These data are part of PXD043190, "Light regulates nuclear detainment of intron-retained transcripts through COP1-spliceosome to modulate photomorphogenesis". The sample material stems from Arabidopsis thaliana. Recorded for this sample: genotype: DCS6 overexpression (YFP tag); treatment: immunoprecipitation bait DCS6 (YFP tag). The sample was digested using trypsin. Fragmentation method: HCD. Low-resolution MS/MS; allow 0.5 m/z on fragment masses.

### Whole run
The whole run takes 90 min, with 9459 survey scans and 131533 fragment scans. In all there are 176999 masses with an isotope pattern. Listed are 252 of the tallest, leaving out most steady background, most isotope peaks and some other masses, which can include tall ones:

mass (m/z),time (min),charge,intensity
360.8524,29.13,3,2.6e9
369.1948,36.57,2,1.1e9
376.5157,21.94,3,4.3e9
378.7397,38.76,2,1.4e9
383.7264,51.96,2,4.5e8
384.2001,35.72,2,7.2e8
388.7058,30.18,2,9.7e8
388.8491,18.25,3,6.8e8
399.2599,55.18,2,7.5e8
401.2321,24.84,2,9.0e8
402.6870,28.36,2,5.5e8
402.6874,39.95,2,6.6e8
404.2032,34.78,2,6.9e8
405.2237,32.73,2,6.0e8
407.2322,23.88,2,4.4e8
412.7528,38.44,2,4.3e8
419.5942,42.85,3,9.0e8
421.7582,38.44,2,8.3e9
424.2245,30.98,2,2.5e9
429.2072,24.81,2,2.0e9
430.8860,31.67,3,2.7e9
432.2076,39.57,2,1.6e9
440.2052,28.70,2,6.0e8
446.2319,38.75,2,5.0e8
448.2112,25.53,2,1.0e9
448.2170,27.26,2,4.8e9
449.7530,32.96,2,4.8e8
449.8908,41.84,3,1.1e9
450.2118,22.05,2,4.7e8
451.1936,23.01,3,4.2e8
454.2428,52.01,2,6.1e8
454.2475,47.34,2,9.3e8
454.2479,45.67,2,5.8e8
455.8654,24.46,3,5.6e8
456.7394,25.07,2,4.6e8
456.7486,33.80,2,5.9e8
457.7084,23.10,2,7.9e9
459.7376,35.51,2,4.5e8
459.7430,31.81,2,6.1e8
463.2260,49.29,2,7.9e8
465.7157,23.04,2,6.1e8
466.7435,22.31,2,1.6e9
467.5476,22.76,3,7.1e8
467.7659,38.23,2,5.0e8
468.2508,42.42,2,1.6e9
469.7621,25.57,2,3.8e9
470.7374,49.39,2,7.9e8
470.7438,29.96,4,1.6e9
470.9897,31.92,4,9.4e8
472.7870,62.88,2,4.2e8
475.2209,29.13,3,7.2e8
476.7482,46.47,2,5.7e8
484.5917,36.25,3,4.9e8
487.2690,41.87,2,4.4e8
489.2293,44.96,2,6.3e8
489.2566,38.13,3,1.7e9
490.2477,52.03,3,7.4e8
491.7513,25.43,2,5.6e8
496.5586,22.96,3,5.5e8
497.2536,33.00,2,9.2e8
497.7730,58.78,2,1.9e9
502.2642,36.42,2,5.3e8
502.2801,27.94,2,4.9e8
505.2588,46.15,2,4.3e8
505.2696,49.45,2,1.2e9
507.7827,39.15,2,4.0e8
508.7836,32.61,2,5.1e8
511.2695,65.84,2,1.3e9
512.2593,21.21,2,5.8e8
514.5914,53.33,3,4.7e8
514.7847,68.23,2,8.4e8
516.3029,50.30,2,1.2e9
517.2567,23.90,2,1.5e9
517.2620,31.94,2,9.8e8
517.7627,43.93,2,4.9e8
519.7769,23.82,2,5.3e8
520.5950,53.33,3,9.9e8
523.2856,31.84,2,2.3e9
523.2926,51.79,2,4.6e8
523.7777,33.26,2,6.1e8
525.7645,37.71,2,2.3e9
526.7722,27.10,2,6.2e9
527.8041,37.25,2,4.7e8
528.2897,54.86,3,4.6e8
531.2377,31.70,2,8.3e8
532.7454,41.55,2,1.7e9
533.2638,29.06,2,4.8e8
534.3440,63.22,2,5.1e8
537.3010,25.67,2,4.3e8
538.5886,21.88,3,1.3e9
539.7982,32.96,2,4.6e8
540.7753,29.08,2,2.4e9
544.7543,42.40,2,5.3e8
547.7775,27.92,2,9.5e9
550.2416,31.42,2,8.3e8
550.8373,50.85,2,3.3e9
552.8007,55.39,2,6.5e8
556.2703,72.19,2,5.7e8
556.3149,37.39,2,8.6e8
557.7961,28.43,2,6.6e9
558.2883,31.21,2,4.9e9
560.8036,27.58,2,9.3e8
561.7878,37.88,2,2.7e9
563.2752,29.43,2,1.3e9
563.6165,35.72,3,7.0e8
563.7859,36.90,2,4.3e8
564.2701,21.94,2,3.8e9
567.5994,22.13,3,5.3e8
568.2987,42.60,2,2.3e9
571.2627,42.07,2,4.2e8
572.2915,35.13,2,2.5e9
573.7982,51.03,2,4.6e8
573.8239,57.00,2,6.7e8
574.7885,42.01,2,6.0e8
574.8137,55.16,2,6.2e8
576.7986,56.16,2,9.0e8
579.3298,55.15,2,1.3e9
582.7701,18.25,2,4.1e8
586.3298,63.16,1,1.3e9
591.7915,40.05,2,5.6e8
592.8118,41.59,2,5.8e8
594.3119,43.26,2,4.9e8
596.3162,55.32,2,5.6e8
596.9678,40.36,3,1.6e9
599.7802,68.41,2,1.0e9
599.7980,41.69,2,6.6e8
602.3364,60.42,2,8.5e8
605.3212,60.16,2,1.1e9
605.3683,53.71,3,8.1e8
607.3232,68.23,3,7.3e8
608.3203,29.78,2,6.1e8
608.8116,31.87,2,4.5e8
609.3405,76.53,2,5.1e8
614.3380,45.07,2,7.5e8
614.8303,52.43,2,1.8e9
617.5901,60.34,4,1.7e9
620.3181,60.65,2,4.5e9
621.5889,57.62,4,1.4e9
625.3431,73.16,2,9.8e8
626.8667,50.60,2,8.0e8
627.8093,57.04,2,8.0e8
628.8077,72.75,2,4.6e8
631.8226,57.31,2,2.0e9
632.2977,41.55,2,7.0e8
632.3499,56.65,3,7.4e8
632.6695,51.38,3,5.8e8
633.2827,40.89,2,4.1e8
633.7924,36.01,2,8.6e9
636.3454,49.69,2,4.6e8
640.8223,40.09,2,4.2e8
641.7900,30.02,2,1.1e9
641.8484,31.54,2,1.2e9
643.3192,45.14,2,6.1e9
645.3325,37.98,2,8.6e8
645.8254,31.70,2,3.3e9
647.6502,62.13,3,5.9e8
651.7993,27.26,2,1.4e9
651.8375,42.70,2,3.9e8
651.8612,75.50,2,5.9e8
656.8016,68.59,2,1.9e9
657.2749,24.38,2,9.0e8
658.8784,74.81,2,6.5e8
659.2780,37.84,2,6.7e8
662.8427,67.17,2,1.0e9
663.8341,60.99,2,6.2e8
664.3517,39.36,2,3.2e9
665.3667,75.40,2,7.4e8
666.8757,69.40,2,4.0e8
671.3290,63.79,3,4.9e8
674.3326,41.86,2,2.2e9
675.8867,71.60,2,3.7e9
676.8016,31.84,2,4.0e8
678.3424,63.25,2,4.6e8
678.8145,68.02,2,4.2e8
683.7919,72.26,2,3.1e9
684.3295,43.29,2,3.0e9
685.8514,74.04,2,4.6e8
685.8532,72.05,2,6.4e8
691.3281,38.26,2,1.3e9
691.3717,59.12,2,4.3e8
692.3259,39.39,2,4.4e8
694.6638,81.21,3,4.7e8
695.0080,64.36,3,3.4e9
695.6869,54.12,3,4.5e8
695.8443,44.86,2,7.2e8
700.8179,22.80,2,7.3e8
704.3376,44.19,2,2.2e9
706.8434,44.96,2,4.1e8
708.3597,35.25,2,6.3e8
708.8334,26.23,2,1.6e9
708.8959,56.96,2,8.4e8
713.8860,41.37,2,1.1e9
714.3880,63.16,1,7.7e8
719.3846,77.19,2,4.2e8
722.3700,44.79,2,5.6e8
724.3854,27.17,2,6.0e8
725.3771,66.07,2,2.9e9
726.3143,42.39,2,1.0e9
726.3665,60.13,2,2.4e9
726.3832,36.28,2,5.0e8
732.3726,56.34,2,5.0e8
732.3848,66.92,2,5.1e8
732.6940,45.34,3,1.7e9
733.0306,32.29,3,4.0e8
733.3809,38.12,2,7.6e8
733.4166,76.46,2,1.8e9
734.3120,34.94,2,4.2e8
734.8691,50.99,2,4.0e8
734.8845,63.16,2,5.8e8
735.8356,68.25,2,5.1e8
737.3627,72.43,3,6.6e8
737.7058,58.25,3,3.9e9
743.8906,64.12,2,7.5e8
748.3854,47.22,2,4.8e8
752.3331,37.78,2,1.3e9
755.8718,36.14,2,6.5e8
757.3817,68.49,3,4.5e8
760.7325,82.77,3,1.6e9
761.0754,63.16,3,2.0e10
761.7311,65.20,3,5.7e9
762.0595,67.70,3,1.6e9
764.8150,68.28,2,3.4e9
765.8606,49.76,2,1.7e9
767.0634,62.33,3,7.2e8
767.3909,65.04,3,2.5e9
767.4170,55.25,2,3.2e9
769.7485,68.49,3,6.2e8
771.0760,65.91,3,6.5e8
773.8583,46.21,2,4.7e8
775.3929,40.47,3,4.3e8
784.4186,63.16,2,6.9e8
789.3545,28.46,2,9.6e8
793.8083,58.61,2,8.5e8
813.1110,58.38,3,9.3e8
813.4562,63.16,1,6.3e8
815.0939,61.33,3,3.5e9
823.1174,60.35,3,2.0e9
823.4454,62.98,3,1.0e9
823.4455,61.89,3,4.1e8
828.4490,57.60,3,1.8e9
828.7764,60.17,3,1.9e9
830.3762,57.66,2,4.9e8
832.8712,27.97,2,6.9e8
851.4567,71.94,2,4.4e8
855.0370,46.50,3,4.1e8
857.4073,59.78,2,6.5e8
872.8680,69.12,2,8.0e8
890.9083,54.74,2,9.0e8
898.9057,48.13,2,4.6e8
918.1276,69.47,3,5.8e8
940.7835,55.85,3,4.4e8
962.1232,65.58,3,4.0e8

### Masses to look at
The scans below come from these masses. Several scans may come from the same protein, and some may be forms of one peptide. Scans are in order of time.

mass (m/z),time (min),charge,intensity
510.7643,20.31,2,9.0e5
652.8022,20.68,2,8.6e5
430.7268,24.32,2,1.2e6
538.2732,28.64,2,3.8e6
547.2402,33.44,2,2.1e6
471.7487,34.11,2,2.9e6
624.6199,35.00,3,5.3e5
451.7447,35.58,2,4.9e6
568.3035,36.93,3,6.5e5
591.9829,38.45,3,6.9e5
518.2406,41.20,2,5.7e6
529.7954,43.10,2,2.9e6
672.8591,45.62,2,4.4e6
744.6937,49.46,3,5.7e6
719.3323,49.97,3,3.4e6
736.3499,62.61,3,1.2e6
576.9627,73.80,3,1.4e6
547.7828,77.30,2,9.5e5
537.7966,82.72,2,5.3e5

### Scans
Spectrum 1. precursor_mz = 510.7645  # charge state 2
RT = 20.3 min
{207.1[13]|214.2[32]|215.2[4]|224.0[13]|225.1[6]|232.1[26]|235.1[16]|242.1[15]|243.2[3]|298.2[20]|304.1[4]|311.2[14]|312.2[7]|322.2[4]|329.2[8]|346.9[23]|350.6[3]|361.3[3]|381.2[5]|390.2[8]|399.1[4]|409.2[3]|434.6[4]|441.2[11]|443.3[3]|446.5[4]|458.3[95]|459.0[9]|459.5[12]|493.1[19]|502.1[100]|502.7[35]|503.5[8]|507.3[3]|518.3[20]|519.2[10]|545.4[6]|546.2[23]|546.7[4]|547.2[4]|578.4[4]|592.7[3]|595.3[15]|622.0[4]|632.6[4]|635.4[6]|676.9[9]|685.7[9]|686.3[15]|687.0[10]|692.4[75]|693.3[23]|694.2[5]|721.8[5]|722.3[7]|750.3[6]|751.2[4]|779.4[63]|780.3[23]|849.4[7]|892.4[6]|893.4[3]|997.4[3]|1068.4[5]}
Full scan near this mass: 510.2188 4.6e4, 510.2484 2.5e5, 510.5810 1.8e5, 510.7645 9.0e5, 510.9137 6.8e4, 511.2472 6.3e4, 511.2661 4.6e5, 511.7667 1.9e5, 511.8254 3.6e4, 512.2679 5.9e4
Identified fragments: 214.2 is a2 or y2-H2O | 224.0 is b2-H2O | 232.1 is y2 | 242.1 is b2 | 298.2 is y5++ | 311.2 is b3-H2O | 329.2 is b3 | 346.9 is y6++ | 361.3 is y3 | 390.2 is y7++ | 409.2 is b4-NH3 | 441.2 is y4-NH3 | 458.3 is y4 | 502.1 is precursor-H2O++ | 502.7 is precursor-NH3++ | 545.4 is b5-H2O | 595.3 is y5 | 692.4 is y6 | 693.3 is y6 isotope | 779.4 is y7 | 780.3 is y7 isotope | 892.4 is y8 | 893.4 is y8 isotope
Peptide call: QLSPHPEGR
Confidence: very high, 99%

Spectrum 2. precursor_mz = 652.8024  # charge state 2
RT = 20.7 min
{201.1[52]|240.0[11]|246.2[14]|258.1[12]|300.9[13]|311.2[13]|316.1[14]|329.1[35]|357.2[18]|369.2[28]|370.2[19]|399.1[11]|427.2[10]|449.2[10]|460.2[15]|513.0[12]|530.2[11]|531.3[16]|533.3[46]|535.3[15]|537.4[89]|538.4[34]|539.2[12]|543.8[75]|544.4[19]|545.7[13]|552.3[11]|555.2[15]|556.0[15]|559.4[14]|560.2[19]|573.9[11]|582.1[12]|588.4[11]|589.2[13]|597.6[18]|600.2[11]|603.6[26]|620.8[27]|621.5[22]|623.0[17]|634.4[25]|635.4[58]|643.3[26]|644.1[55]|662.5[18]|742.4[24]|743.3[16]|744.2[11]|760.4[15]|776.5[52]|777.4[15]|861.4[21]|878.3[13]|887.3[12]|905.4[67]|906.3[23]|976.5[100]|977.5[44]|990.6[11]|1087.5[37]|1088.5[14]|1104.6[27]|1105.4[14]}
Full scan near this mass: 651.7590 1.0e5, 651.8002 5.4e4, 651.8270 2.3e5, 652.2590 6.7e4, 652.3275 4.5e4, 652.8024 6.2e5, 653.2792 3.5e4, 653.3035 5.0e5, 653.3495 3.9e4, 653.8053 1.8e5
Identified fragments: 201.1 is b2 | 246.2 is y2 | 311.2 is b3-H2O | 329.1 is b3 | 533.3 is y5 | 643.3 is b6 | 644.1 is precursor-H2O++ | 662.5 is y6 | 776.5 is y7 | 777.4 is y7 isotope | 905.4 is y8 | 906.3 is y8 isotope | 976.5 is y9 | 977.5 is y9 isotope | 1087.5 is y10-NH3 | 1088.5 is y10-NH3 isotope | 1104.6 is y10 | 1105.4 is y10 isotope
Peptide call: AEQAENEGTEVK
Confidence: very high, 99%

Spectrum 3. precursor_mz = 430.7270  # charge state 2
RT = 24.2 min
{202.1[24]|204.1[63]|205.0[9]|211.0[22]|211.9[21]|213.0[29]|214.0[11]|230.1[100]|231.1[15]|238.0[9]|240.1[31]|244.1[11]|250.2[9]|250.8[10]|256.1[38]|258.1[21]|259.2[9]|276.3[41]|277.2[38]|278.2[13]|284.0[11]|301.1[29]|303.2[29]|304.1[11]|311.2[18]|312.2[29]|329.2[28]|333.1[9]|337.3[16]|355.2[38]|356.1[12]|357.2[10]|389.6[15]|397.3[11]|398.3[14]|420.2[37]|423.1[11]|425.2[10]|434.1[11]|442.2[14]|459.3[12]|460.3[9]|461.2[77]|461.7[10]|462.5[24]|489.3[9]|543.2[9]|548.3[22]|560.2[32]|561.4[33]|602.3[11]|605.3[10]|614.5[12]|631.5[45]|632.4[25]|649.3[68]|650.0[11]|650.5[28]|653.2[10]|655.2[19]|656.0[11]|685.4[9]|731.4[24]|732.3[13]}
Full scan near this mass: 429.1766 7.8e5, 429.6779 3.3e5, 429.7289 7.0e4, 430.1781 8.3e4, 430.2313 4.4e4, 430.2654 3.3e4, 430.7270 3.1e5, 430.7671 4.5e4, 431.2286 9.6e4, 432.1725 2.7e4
Identified fragments: 202.1 is a2 | 204.1 is y2 | 213.0 is b2-NH3 | 230.1 is b2 | 284.0 is b3-NH3 | 301.1 is b3 | 303.2 is y3 | 461.2 is y5 | 560.2 is y6 | 631.5 is y7
Peptide call: DNAVSAVGK
Confidence: very high, 98%

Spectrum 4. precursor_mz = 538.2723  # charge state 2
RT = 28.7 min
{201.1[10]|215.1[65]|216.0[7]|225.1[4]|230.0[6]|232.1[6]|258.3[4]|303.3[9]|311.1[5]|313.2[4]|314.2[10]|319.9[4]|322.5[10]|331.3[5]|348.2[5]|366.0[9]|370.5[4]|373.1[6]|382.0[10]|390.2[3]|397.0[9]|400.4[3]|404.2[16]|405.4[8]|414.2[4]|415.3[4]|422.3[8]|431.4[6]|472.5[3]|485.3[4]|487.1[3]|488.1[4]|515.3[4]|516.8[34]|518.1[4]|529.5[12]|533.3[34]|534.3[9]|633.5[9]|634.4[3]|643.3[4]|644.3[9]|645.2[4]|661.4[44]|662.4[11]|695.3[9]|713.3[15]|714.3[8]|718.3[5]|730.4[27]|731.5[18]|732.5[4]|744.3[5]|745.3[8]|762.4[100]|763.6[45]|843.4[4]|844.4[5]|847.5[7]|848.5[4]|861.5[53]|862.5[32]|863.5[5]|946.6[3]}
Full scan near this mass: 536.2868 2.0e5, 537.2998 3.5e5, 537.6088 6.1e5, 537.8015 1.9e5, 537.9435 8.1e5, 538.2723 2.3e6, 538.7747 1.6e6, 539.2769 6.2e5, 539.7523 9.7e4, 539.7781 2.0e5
Identified fragments: 215.1 is b2 | 232.1 is y2 | 303.3 is y3 | 314.2 is b3 | 331.3 is y6++ | 382.0 is y7++ | 404.2 is y4 | 415.3 is b4 | 431.4 is y8++ | 529.5 is precursor-H2O++ | 533.3 is y5 | 534.3 is y5 isotope | 643.3 is y6-H2O | 644.3 is y6-NH3 or a6 | 661.4 is y6 | 662.4 is y6 isotope | 762.4 is y7 | 763.6 is y7 isotope | 843.4 is y8-H2O | 844.4 is b8 | 861.5 is y8 | 862.5 is y8 isotope
Peptide call: DVVTQETAGR
Confidence: very high, 99%

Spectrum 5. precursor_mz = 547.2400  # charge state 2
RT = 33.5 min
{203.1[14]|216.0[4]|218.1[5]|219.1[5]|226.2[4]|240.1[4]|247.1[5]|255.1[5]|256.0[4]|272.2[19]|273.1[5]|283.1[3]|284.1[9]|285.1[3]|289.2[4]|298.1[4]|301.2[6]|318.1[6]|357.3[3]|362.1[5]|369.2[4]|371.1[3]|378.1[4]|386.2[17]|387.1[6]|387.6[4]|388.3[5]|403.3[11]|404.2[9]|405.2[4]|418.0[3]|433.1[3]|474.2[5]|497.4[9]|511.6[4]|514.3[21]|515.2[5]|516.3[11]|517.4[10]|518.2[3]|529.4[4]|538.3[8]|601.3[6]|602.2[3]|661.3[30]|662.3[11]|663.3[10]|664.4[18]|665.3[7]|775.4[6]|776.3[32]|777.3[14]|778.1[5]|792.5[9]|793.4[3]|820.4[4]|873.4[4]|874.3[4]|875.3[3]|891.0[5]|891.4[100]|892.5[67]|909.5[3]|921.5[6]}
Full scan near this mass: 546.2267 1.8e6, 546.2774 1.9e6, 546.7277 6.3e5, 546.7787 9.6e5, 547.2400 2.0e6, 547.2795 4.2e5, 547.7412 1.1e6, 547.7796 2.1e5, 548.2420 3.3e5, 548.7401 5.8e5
Identified fragments: 203.1 is b2 | 255.1 is y2-NH3 | 272.2 is y2 | 318.1 is b3 | 369.2 is y3-NH3 | 386.2 is y3 | 387.1 is y3 isotope | 433.1 is b4 | 514.3 is y4 | 515.2 is y4 isotope | 538.3 is precursor-H2O++ | 661.3 is y5 | 662.3 is y5 isotope | 776.3 is y6 | 777.3 is y6 isotope | 873.4 is y7-H2O | 891.4 is y7 | 892.5 is y7 isotope
Peptide call: AMDDFQNPR
Confidence: very high, 99%

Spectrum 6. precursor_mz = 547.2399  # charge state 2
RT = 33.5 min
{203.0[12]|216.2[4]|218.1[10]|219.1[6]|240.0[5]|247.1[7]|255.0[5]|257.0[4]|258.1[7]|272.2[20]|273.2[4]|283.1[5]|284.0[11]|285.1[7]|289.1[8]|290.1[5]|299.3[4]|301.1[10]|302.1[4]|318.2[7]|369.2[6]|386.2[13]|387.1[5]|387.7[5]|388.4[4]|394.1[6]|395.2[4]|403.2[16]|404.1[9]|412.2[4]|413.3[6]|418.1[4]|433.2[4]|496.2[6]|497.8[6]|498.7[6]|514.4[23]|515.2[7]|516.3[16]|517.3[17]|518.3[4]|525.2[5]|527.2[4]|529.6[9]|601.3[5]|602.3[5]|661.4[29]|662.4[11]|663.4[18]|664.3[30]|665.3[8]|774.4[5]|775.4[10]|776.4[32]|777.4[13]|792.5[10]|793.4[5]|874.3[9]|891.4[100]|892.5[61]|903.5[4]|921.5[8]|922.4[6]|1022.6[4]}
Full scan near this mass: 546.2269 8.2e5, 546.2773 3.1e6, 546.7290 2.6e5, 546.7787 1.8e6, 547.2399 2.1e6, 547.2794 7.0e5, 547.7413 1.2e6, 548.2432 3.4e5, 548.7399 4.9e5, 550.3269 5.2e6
Same precursor as scan 5 and at about the same time. Shared peaks include that scan's b3, b4, y2, y3, y4, y5, y6 and y7.
Identified fragments: 203.0 is b2 | 272.2 is y2 | 318.2 is b3 | 369.2 is y3-NH3 | 386.2 is y3 | 433.2 is b4 | 514.4 is y4 | 515.2 is y4 isotope | 661.4 is y5 | 662.4 is y5 isotope | 776.4 is y6 | 777.4 is y6 isotope | 874.3 is y7-NH3 | 891.4 is y7 | 892.5 is y7 isotope | 1022.6 is y8
Peptide call: AMDDFQNPR
Confidence: very high, 99%

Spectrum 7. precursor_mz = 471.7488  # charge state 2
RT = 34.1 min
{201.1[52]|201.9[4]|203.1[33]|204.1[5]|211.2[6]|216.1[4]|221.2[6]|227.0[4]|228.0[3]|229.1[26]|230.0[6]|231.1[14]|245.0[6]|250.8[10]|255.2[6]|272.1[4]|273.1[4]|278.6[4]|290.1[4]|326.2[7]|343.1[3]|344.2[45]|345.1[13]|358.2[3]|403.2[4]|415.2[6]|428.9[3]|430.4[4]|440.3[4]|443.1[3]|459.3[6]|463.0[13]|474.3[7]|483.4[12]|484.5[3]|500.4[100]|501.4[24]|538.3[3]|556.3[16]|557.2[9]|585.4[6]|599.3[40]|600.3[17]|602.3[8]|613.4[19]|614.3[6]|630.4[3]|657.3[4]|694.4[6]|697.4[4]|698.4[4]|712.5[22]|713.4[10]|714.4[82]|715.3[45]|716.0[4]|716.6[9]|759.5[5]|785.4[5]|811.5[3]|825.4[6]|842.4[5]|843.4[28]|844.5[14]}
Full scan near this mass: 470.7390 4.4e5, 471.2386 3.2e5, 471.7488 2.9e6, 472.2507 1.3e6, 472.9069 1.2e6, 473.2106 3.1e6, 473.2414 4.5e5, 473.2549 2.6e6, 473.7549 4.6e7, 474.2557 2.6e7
Identified fragments: 201.1 is a2 | 211.2 is b2-H2O | 229.1 is b2 | 250.8 is y4++ | 272.1 is y2-H2O | 273.1 is y2-NH3 | 290.1 is y2 | 326.2 is b3-H2O | 344.2 is b3 | 403.2 is y3 | 463.0 is precursor-H2O++ | 500.4 is y4 | 501.4 is y4 isotope | 599.3 is y5 | 600.3 is y5 isotope | 697.4 is y6-NH3 | 714.4 is y6 | 715.3 is y6 isotope | 825.4 is y7-H2O | 843.4 is y7 | 844.5 is y7 isotope
Peptide call: VEDVPIDR
Confidence: high, 95%

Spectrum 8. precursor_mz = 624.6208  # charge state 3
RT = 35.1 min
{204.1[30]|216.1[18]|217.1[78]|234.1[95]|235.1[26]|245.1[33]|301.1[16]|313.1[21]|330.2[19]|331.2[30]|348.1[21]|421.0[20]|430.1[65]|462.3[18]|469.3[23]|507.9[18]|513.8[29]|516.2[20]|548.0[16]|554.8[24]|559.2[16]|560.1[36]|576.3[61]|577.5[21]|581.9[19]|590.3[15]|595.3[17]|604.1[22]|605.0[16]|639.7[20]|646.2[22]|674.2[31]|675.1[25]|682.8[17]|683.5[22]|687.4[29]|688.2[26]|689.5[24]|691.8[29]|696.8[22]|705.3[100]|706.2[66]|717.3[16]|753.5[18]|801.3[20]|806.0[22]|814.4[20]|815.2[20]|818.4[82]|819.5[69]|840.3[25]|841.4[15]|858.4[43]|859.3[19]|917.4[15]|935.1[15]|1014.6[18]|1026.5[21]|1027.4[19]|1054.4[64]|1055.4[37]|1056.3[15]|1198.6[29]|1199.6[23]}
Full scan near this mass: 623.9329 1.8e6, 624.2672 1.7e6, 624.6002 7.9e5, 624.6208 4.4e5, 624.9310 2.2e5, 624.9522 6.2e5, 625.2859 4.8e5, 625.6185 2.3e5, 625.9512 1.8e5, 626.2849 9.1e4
Identified fragments: 217.1 is a2 | 234.1 is y2 | 245.1 is b2 | 330.2 is y3-H2O | 331.2 is y3-NH3 | 348.1 is y3 | 430.1 is b7++ | 462.3 is y4 | 469.3 is b8-H2O++ | 507.9 is y9++ | 559.2 is y5-NH3 | 576.3 is y5 | 577.5 is y5 isotope | 646.2 is a5 | 674.2 is b5 | 687.4 is y6-H2O | 705.3 is y6 | 801.3 is y7-NH3 | 814.4 is y14++ | 818.4 is y7 | 840.3 is b7-H2O | 841.4 is b7-H2O isotope | 858.4 is b7 | 859.3 is b7 isotope | 917.4 is y8 | 1014.6 is y9 | 1054.4 is b9 | 1055.4 is b9 isotope | 1198.6 is y11 | 1199.6 is y11 isotope
Peptide call: DEEYHPSPVLENNNSK
Confidence: very high, 99%

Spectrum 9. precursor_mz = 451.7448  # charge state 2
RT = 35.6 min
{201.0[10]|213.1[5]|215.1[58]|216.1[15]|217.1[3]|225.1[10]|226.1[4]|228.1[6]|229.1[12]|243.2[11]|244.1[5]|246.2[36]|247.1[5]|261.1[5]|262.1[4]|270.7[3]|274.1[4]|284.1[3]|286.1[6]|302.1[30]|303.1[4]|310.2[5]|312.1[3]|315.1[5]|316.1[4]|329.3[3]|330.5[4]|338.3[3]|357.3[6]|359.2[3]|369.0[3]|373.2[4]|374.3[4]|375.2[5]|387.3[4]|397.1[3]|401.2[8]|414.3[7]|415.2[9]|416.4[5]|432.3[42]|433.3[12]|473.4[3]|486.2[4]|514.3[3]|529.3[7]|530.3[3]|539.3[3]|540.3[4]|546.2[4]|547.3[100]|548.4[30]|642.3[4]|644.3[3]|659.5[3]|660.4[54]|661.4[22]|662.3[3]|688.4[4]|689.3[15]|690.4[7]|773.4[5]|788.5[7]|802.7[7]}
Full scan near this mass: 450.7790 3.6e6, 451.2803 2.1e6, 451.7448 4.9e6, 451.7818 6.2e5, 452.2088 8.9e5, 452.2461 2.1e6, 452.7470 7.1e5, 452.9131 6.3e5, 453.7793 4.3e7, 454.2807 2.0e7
Identified fragments: 215.1 is a2 | 225.1 is b2-H2O | 243.2 is b2 | 329.3 is a3 | 357.3 is b3 | 486.2 is b4 | 660.4 is y5 | 661.4 is y5 isotope | 788.5 is y6
Peptide call: NKNENKR
Confidence: very low, 30%
Next best: TLSATDVVP [very low, 20%]
Another sequence also explains some of the peaks.

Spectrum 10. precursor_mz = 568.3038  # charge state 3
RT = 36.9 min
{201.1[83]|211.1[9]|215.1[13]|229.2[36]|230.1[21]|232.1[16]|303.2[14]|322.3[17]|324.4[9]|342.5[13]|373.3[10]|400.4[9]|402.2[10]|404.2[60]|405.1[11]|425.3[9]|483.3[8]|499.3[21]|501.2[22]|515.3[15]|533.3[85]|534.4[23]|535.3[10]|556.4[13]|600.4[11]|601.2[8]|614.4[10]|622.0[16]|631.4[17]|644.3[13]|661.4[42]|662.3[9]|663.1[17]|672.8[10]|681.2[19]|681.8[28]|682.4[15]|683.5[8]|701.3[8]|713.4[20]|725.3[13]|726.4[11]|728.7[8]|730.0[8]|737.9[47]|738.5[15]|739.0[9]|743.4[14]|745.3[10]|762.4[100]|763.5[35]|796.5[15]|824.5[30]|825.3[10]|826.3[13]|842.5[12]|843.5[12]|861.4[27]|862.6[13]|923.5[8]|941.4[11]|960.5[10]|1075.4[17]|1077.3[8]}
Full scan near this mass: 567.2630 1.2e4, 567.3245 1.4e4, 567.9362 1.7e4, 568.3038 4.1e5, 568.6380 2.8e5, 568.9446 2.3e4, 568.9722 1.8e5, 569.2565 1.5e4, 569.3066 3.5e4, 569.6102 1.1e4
Against scan 4, the neutral mass is about 627.36 Da heavier. Shared peaks include that scan's y2, y3, y4, y5, y6, y7 and y8. Moved by the same mass: that scan's b2 to 842.5 (b8 here), b3 to 941.4 (b9 here).
Identified fragments: 201.1 is a2 | 211.1 is b2-H2O | 215.1 is y2-NH3 | 229.2 is b2 | 232.1 is y2 | 303.2 is y3 | 404.2 is y4 | 405.1 is y4 isotope | 425.3 is b4-H2O | 483.3 is b5-NH3 | 515.3 is y5-H2O | 533.3 is y5 | 534.4 is y5 isotope | 661.4 is y6 | 662.3 is y6 isotope | 681.8 is y13++ | 725.3 is b7-H2O | 737.9 is y14++ | 743.4 is b7 | 745.3 is y7-NH3 | 762.4 is y7 | 763.5 is y7 isotope | 842.5 is b8 | 861.4 is y8 | 862.6 is y8 isotope | 941.4 is b9 | 960.5 is y9 | 1075.4 is y10
Peptide call: EVLTGKDVVTQETAGR
Confidence: very high, 99%

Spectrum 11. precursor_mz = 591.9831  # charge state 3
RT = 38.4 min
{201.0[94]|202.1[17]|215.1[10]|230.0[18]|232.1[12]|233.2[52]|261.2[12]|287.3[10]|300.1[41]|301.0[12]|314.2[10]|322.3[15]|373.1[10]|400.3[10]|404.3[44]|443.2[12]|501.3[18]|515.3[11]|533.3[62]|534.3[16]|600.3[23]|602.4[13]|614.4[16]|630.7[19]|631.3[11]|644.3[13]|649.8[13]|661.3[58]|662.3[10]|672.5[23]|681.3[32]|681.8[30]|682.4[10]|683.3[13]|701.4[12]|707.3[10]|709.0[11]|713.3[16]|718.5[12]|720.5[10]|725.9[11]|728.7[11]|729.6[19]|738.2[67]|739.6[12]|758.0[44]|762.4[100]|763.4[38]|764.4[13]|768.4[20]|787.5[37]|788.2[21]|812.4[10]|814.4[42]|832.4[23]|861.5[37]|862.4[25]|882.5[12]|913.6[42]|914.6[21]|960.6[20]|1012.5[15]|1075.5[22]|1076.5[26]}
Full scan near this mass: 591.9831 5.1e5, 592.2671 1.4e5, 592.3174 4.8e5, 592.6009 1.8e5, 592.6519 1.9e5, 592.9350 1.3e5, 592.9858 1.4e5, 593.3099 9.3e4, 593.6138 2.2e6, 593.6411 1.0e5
Compared with scan 10, the neutral mass is about 71.04 Da heavier. Recurring here: that scan's y4, y5, y6, y7, y8, y9, y10 and y14++. Shifted by that mass: scan 10's b2 to 300.1 (b3 here), b7 to 814.4 (b8 here), b8 to 913.6 (b9 here), b9 to 1012.5 (b10 here).
Identified fragments: 201.0 is b2 | 215.1 is y2-NH3 | 232.1 is y2 | 300.1 is b3 | 404.3 is y4 | 515.3 is y5-H2O | 533.3 is y5 | 534.3 is y5 isotope | 602.4 is y11++ | 630.7 is y12++ | 644.3 is y6-NH3 | 661.3 is y6 | 662.3 is y6 isotope | 681.3 is y13++ | 738.2 is y14++ | 762.4 is y7 | 763.4 is y7 isotope | 787.5 is y15++ | 814.4 is b8 | 861.5 is y8 | 862.4 is y8 isotope | 913.6 is b9 | 914.6 is b9 isotope | 960.6 is y9 | 1012.5 is b10 | 1075.5 is y10
Peptide call: AEVLTGKDVVTQETAGR
Confidence: very high, 99%

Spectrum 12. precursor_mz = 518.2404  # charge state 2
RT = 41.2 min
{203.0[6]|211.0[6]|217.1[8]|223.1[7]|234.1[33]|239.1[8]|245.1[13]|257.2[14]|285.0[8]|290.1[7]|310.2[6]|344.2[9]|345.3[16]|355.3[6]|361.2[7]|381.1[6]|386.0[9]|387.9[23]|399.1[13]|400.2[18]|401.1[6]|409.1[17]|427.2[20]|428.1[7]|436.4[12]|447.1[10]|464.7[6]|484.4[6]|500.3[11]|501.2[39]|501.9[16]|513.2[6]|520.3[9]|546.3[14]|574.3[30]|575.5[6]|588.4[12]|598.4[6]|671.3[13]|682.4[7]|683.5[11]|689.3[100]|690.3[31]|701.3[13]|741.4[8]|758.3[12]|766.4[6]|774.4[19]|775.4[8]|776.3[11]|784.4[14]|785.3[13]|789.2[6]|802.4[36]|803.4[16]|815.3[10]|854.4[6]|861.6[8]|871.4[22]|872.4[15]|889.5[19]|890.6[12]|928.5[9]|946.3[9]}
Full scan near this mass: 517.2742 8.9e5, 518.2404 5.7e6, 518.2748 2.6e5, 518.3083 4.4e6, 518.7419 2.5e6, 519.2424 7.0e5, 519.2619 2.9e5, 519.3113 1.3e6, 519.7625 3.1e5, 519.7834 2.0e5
Identified fragments: 234.1 is y3 | 290.1 is b3 | 345.3 is b6++ | 409.1 is b4-H2O | 427.2 is b4 | 428.1 is b4 isotope | 546.3 is a5 | 574.3 is b5 | 671.3 is b6-H2O | 689.3 is b6 | 690.3 is b6 isotope | 774.4 is a7 | 784.4 is b7-H2O | 802.4 is b7 | 803.4 is b7 isotope | 871.4 is b8-H2O | 872.4 is b8-H2O isotope | 889.5 is b8 | 890.6 is b8 isotope | 928.5 is b9-H2O | 946.3 is b9
Peptide call: TSTHFDLSGA
Confidence: very high, 99%

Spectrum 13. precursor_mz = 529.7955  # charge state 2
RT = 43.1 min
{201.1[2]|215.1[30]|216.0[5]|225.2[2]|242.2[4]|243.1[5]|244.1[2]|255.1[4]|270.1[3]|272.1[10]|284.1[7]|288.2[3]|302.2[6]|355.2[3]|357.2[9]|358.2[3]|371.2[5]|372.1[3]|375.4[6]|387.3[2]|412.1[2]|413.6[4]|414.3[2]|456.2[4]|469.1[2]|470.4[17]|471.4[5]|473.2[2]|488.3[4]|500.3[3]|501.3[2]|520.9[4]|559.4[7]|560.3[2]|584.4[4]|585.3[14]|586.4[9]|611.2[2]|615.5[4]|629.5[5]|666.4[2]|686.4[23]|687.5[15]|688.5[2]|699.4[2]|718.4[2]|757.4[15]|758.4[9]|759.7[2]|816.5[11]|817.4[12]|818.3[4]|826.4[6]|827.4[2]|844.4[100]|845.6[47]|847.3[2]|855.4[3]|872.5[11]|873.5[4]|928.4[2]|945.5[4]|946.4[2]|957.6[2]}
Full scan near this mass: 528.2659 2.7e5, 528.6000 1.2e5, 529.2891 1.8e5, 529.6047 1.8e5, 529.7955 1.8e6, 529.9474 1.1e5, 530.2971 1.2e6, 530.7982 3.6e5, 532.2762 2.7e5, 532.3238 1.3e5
Identified fragments: 215.1 is b2 | 255.1 is y2-NH3 | 272.1 is y2 | 302.2 is b3 | 355.2 is b4-H2O | 371.2 is y3 | 456.2 is b5-H2O | 470.4 is y4 | 471.4 is y4 isotope | 585.3 is y5 | 686.4 is y6 | 757.4 is y7 | 758.4 is y7 isotope | 826.4 is y8-H2O | 844.4 is y8 | 845.6 is y8 isotope | 957.6 is y9
Peptide call: TLSATDVVPR
Confidence: very high, 99%

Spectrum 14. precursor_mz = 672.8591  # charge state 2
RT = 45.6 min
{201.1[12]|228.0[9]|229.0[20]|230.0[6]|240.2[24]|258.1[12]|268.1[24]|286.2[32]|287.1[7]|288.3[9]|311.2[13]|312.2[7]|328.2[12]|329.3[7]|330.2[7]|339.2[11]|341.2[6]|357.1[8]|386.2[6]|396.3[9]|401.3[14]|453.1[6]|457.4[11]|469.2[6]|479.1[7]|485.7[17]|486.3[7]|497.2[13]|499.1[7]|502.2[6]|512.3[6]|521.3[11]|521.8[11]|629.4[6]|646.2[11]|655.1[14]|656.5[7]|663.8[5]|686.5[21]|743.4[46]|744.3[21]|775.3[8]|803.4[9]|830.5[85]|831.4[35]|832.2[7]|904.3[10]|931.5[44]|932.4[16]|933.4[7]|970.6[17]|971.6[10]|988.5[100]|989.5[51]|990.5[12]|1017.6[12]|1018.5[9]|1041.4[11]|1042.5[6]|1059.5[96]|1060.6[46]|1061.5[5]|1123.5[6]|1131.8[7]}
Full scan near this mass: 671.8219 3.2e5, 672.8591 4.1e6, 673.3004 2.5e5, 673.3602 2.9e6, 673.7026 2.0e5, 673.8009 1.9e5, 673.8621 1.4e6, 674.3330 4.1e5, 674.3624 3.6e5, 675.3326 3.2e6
Identified fragments: 258.1 is a3 | 268.1 is b3-H2O | 286.2 is b3 | 288.3 is y2 | 339.2 is b4-H2O | 357.1 is b4 | 386.2 is a5 | 396.3 is b5-H2O | 401.3 is y3 | 457.4 is y9-H2O++ | 497.2 is b6-H2O | 629.4 is y5 | 663.8 is precursor-H2O++ | 686.5 is y6 | 743.4 is y7 | 744.3 is y7 isotope | 830.5 is y8 | 831.4 is y8 isotope | 931.5 is y9 | 932.4 is y9 isotope | 970.6 is y10-H2O | 971.6 is y10-H2O isotope | 988.5 is y10 | 989.5 is y10 isotope | 1059.5 is y11 | 1060.6 is y11 isotope
Peptide call: EGVAGTSGGEVLLR
Confidence: very high, 99%

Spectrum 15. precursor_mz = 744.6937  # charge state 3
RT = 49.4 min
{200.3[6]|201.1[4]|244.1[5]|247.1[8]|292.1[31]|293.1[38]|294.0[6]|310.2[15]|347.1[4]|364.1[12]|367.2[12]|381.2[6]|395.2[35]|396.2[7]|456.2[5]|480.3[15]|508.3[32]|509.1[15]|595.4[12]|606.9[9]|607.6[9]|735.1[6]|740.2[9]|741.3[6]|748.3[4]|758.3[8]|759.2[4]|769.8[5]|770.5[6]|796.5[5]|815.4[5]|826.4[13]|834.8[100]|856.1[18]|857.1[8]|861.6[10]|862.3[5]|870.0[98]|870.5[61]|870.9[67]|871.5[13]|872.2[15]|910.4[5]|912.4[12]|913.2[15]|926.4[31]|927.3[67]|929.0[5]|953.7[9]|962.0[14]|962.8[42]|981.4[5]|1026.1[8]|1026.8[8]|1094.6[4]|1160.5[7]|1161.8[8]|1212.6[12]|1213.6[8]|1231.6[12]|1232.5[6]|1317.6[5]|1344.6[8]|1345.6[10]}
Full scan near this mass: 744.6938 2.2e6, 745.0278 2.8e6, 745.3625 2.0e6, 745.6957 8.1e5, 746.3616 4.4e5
Identified fragments: 201.1 is b2 | 292.1 is y2-H2O | 293.1 is y2-NH3 | 310.2 is y2 | 364.1 is y3-NH3 | 367.2 is a4 | 381.2 is y3 | 395.2 is b4 | 396.2 is b4 isotope | 480.3 is a5 | 508.3 is b5 | 595.4 is b6 | 606.9 is b12++ | 748.3 is b15++ | 758.3 is b7 | 759.2 is b7 isotope | 815.4 is b8 | 834.8 is b17++ | 870.0 is b18++ | 926.4 is b19++ | 962.0 is b20++ | 1026.1 is b21++ | 1212.6 is b12 | 1213.6 is b12 isotope
Peptide call: AEGHISYGGALRPGEGDAIAQY
Confidence: very high, 99%

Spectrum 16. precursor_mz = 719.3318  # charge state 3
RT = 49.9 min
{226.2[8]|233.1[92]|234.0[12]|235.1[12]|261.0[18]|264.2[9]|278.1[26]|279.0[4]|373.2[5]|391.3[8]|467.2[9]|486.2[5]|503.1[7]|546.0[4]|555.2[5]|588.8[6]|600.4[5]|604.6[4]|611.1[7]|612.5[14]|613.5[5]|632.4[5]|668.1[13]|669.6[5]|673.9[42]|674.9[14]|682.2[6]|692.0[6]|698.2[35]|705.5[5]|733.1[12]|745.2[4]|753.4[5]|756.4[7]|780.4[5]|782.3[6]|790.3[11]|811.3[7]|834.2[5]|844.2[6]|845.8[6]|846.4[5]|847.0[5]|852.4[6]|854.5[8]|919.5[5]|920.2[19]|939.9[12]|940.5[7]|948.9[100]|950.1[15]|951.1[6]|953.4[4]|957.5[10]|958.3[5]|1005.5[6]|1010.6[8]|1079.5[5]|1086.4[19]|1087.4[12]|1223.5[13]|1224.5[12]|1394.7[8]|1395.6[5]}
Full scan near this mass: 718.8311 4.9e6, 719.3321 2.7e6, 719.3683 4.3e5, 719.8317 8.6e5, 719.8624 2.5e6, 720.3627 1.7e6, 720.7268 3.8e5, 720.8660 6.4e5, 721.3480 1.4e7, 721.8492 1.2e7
Identified fragments: 233.1 is a2 | 261.0 is b2 | 278.1 is y2 | 373.2 is y3-H2O | 391.3 is y3 | 467.2 is b9++ | 600.4 is b11++ | 612.5 is y10++ | 733.1 is y13++ | 745.2 is b7-H2O | 790.3 is y14++ | 854.5 is y15++ | 920.2 is y16++ | 948.9 is y17++ | 957.5 is y8 | 958.3 is y8 isotope | 1086.4 is y9 | 1087.4 is y9 isotope | 1223.5 is y10 | 1224.5 is y10 isotope
Peptide call: M[Oxidation]IGMENAGIHETTYNSIMK
Confidence: high, 95%

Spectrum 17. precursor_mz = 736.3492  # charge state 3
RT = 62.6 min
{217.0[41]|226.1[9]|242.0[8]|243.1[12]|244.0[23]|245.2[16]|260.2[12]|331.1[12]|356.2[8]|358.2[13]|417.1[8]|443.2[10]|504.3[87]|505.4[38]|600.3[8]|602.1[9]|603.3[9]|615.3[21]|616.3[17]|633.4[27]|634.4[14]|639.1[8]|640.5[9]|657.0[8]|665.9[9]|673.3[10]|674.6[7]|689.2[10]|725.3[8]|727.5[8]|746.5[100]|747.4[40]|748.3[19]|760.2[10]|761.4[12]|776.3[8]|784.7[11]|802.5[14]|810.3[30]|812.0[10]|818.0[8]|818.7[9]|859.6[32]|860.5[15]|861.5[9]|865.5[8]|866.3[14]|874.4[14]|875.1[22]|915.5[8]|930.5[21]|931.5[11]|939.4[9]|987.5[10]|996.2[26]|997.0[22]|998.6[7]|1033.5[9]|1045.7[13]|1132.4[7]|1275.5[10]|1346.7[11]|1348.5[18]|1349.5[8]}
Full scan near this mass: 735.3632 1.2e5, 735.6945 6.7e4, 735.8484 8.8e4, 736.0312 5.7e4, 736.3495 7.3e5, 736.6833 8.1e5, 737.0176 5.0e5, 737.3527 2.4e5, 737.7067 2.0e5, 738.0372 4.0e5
Identified fragments: 217.0 is b2 | 242.0 is y2-H2O | 243.1 is y2-NH3 | 260.2 is y2 | 331.1 is b3 | 443.2 is b4-NH3 | 504.3 is y4 | 505.4 is y4 isotope | 615.3 is y5-H2O | 633.4 is y5 | 634.4 is y5 isotope | 639.1 is b12++ | 746.5 is y6 | 747.4 is y6 isotope | 810.3 is y15++ | 859.6 is y7 | 860.5 is y7 isotope | 874.4 is y16++ | 915.5 is b9-NH3 | 930.5 is y8 | 931.5 is y8 isotope | 939.4 is y17++ | 996.2 is y18++ | 1045.7 is y9 | 1275.5 is y11 | 1346.7 is y12 | 1348.5 is b13 | 1349.5 is b13 isotope
Peptide call: SENEESGKADDDAILEPFLK
Confidence: very high, 99%

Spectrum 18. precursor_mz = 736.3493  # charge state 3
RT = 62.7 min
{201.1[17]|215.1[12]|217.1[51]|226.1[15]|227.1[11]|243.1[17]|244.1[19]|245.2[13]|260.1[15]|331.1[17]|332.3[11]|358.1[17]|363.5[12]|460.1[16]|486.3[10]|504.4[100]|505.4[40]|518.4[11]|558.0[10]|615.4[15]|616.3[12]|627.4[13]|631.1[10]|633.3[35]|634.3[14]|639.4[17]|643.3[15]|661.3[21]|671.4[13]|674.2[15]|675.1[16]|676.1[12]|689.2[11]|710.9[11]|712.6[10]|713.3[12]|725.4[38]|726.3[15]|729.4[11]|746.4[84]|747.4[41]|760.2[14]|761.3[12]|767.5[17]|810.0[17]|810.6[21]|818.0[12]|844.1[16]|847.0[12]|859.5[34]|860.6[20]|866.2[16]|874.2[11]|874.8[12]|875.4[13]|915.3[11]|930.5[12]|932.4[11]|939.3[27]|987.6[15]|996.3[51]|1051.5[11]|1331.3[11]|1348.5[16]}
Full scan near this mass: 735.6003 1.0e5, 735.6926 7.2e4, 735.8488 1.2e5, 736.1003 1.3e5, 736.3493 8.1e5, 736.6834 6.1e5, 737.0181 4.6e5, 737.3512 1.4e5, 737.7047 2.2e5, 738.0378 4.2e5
The same precursor as scan 17 and at about the same time. Recurring here: scan 17's y2, y4, y5, y6, y7, y8, y15++ and y18++.
Identified fragments: 217.1 is b2 | 243.1 is y2-NH3 | 260.1 is y2 | 331.1 is b3 | 460.1 is b4 | 486.3 is y4-H2O | 504.4 is y4 | 505.4 is y4 isotope | 615.4 is y5-H2O | 633.3 is y5 | 634.3 is y5 isotope | 639.4 is b12++ | 675.1 is b13++ | 746.4 is y6 | 747.4 is y6 isotope | 810.0 is y15++ | 859.5 is y7 | 860.6 is y7 isotope | 930.5 is y8 | 932.4 is b9 | 996.3 is y18++ | 1051.5 is y19-H2O++ | 1348.5 is b13
Peptide call: SENEESGKADDDAILEPFLK
Confidence: very high, 99%

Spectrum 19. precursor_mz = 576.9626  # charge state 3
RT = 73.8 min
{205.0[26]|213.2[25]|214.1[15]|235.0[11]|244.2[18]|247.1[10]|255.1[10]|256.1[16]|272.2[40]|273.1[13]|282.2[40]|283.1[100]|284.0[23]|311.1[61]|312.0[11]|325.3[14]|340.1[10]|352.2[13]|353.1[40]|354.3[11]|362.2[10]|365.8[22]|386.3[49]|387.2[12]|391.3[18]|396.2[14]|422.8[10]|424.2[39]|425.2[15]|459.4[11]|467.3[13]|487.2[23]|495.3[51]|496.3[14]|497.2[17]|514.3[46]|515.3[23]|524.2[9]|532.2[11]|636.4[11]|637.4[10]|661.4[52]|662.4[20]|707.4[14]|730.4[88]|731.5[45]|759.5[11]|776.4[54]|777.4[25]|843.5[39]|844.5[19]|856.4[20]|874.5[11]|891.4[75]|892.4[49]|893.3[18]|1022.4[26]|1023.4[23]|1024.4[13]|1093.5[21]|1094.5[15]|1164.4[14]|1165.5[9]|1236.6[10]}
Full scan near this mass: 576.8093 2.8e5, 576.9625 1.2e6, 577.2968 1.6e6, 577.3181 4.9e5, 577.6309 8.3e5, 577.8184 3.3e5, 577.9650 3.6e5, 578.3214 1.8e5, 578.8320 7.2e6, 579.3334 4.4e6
Relative to scan 5, the neutral mass is about 635.40 Da heavier. Shared peaks include that scan's y2, y3, y4, y5, y6 and y7.
Identified fragments: 213.2 is b2 | 272.2 is y2 | 282.2 is a3 | 386.3 is y3 | 387.2 is y3 isotope | 497.2 is y4-NH3 | 514.3 is y4 | 636.4 is b7 | 661.4 is y5 | 662.4 is y5 isotope | 707.4 is b8 | 776.4 is y6 | 777.4 is y6 isotope | 891.4 is y7 | 892.4 is y7 isotope | 1022.4 is y8 | 1093.5 is y9 | 1094.5 is y9 isotope | 1164.4 is y10 | 1165.5 is y10 isotope
Peptide call: VLPALAAAMDDFQNPR
Confidence: very high, 99%

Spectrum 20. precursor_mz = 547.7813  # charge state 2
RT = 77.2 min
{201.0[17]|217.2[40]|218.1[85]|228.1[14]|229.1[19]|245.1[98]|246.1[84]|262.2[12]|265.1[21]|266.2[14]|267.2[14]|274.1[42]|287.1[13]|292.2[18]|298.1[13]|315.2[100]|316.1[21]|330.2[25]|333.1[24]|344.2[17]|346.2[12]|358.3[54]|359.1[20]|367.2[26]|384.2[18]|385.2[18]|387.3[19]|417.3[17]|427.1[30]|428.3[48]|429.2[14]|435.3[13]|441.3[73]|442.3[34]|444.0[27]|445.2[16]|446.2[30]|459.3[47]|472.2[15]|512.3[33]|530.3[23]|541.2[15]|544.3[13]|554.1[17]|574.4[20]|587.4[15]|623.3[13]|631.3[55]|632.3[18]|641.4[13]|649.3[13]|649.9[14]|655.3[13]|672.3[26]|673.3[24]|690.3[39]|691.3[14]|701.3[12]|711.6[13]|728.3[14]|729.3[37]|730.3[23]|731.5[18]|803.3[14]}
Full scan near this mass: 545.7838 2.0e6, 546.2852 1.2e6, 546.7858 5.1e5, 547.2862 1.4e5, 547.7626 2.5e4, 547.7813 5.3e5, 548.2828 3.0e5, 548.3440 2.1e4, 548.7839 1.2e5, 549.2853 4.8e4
Identified fragments: no assignments
Peptide call: no confident match

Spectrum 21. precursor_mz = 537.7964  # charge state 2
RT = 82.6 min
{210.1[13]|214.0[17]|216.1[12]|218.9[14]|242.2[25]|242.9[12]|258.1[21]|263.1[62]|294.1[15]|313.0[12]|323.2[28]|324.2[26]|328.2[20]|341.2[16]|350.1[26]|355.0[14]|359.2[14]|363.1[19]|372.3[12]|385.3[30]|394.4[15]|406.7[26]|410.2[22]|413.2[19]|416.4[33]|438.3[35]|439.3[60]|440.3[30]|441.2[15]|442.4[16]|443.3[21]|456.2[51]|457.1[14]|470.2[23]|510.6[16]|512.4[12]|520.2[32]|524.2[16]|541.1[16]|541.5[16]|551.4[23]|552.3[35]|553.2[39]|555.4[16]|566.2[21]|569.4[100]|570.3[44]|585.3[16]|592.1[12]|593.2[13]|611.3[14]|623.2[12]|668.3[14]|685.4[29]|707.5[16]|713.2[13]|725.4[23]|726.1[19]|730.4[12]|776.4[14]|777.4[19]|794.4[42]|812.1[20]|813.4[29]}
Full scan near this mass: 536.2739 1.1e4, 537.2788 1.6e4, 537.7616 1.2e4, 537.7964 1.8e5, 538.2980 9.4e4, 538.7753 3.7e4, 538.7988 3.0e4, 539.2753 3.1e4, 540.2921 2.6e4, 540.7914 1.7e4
Identified fragments: 214.0 is a2 | 242.2 is b2 | 263.1 is y2 | 323.2 is b3-H2O | 341.2 is b3 | 350.1 is y3 | 438.3 is b4-H2O | 439.3 is b4-NH3 | 456.2 is b4 | 457.1 is b4 isotope | 552.3 is b5-NH3 | 569.4 is b5 | 570.3 is b5 isotope | 668.3 is b6 | 725.4 is b7 | 794.4 is b8-H2O
Peptide call: QLVDIVGSML
Confidence: very high, 99%

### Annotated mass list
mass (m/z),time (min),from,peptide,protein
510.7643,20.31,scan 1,QLSPHPEGR,TOG domain-containing protein (A0A654G2K9)
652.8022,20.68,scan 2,AEQAENEGTEVK,At1g01640 (Q7XA68)
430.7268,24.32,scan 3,DNAVSAVGK,TOG domain-containing protein (A0A654G2K9)
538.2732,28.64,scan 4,DVVTQETAGR,TOG domain-containing protein (A0A654G2K9)
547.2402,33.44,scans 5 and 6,AMDDFQNPR,TOG domain-containing protein (A0A654G2K9)
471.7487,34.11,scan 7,VEDVPIDR,MON1
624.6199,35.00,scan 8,DEEYHPSPVLENNNSK,At1g29530 (Q6NL08)
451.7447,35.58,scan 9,NKNENKR (only a guess),-
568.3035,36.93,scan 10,EVLTGKDVVTQETAGR,TOG domain-containing protein (A0A654G2K9)
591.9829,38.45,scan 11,AEVLTGKDVVTQETAGR,TOG domain-containing protein (A0A654G2K9)
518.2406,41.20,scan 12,TSTHFDLSGA,EXPB3
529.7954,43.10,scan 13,TLSATDVVPR,EXPB3
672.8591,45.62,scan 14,EGVAGTSGGEVLLR,MON1
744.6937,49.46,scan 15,AEGHISYGGALRPGEGDAIAQY,MAS2
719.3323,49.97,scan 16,M[Oxidation]IGMENAGIHETTYNSIMK,ACT1
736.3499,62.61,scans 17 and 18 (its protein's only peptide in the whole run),SENEESGKADDDAILEPFLK,PDE338 (rests on one peptide)
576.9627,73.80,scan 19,VLPALAAAMDDFQNPR,TOG domain-containing protein (A0A654G2K9)
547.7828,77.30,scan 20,unassigned,-
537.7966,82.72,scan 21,QLVDIVGSML,TOG domain-containing protein (A0A654G2K9)

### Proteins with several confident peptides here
- Scans 1, 3, 4, 5, 6, 10, 11, 19 and 21: 8 peptides of TOG domain-containing protein (AN1_LOCUS22780, A0A654G2K9). These scans cover residues 66-74, 270-279, 462-477, 989-997 and 1062-1078 of its 1116 residues.
- Scans 7 and 14: 2 peptides of Vacuolar fusion protein MON1 homolog (MON1, Q9SKN1). These scans cover residues 85-98 and 459-466 of its 607 residues.
- Scans 12 and 13: 2 peptides of Expansin-B3 (EXPB3, Q9M0I2). These scans cover residues 119-128 and 237-246 of its 264 residues.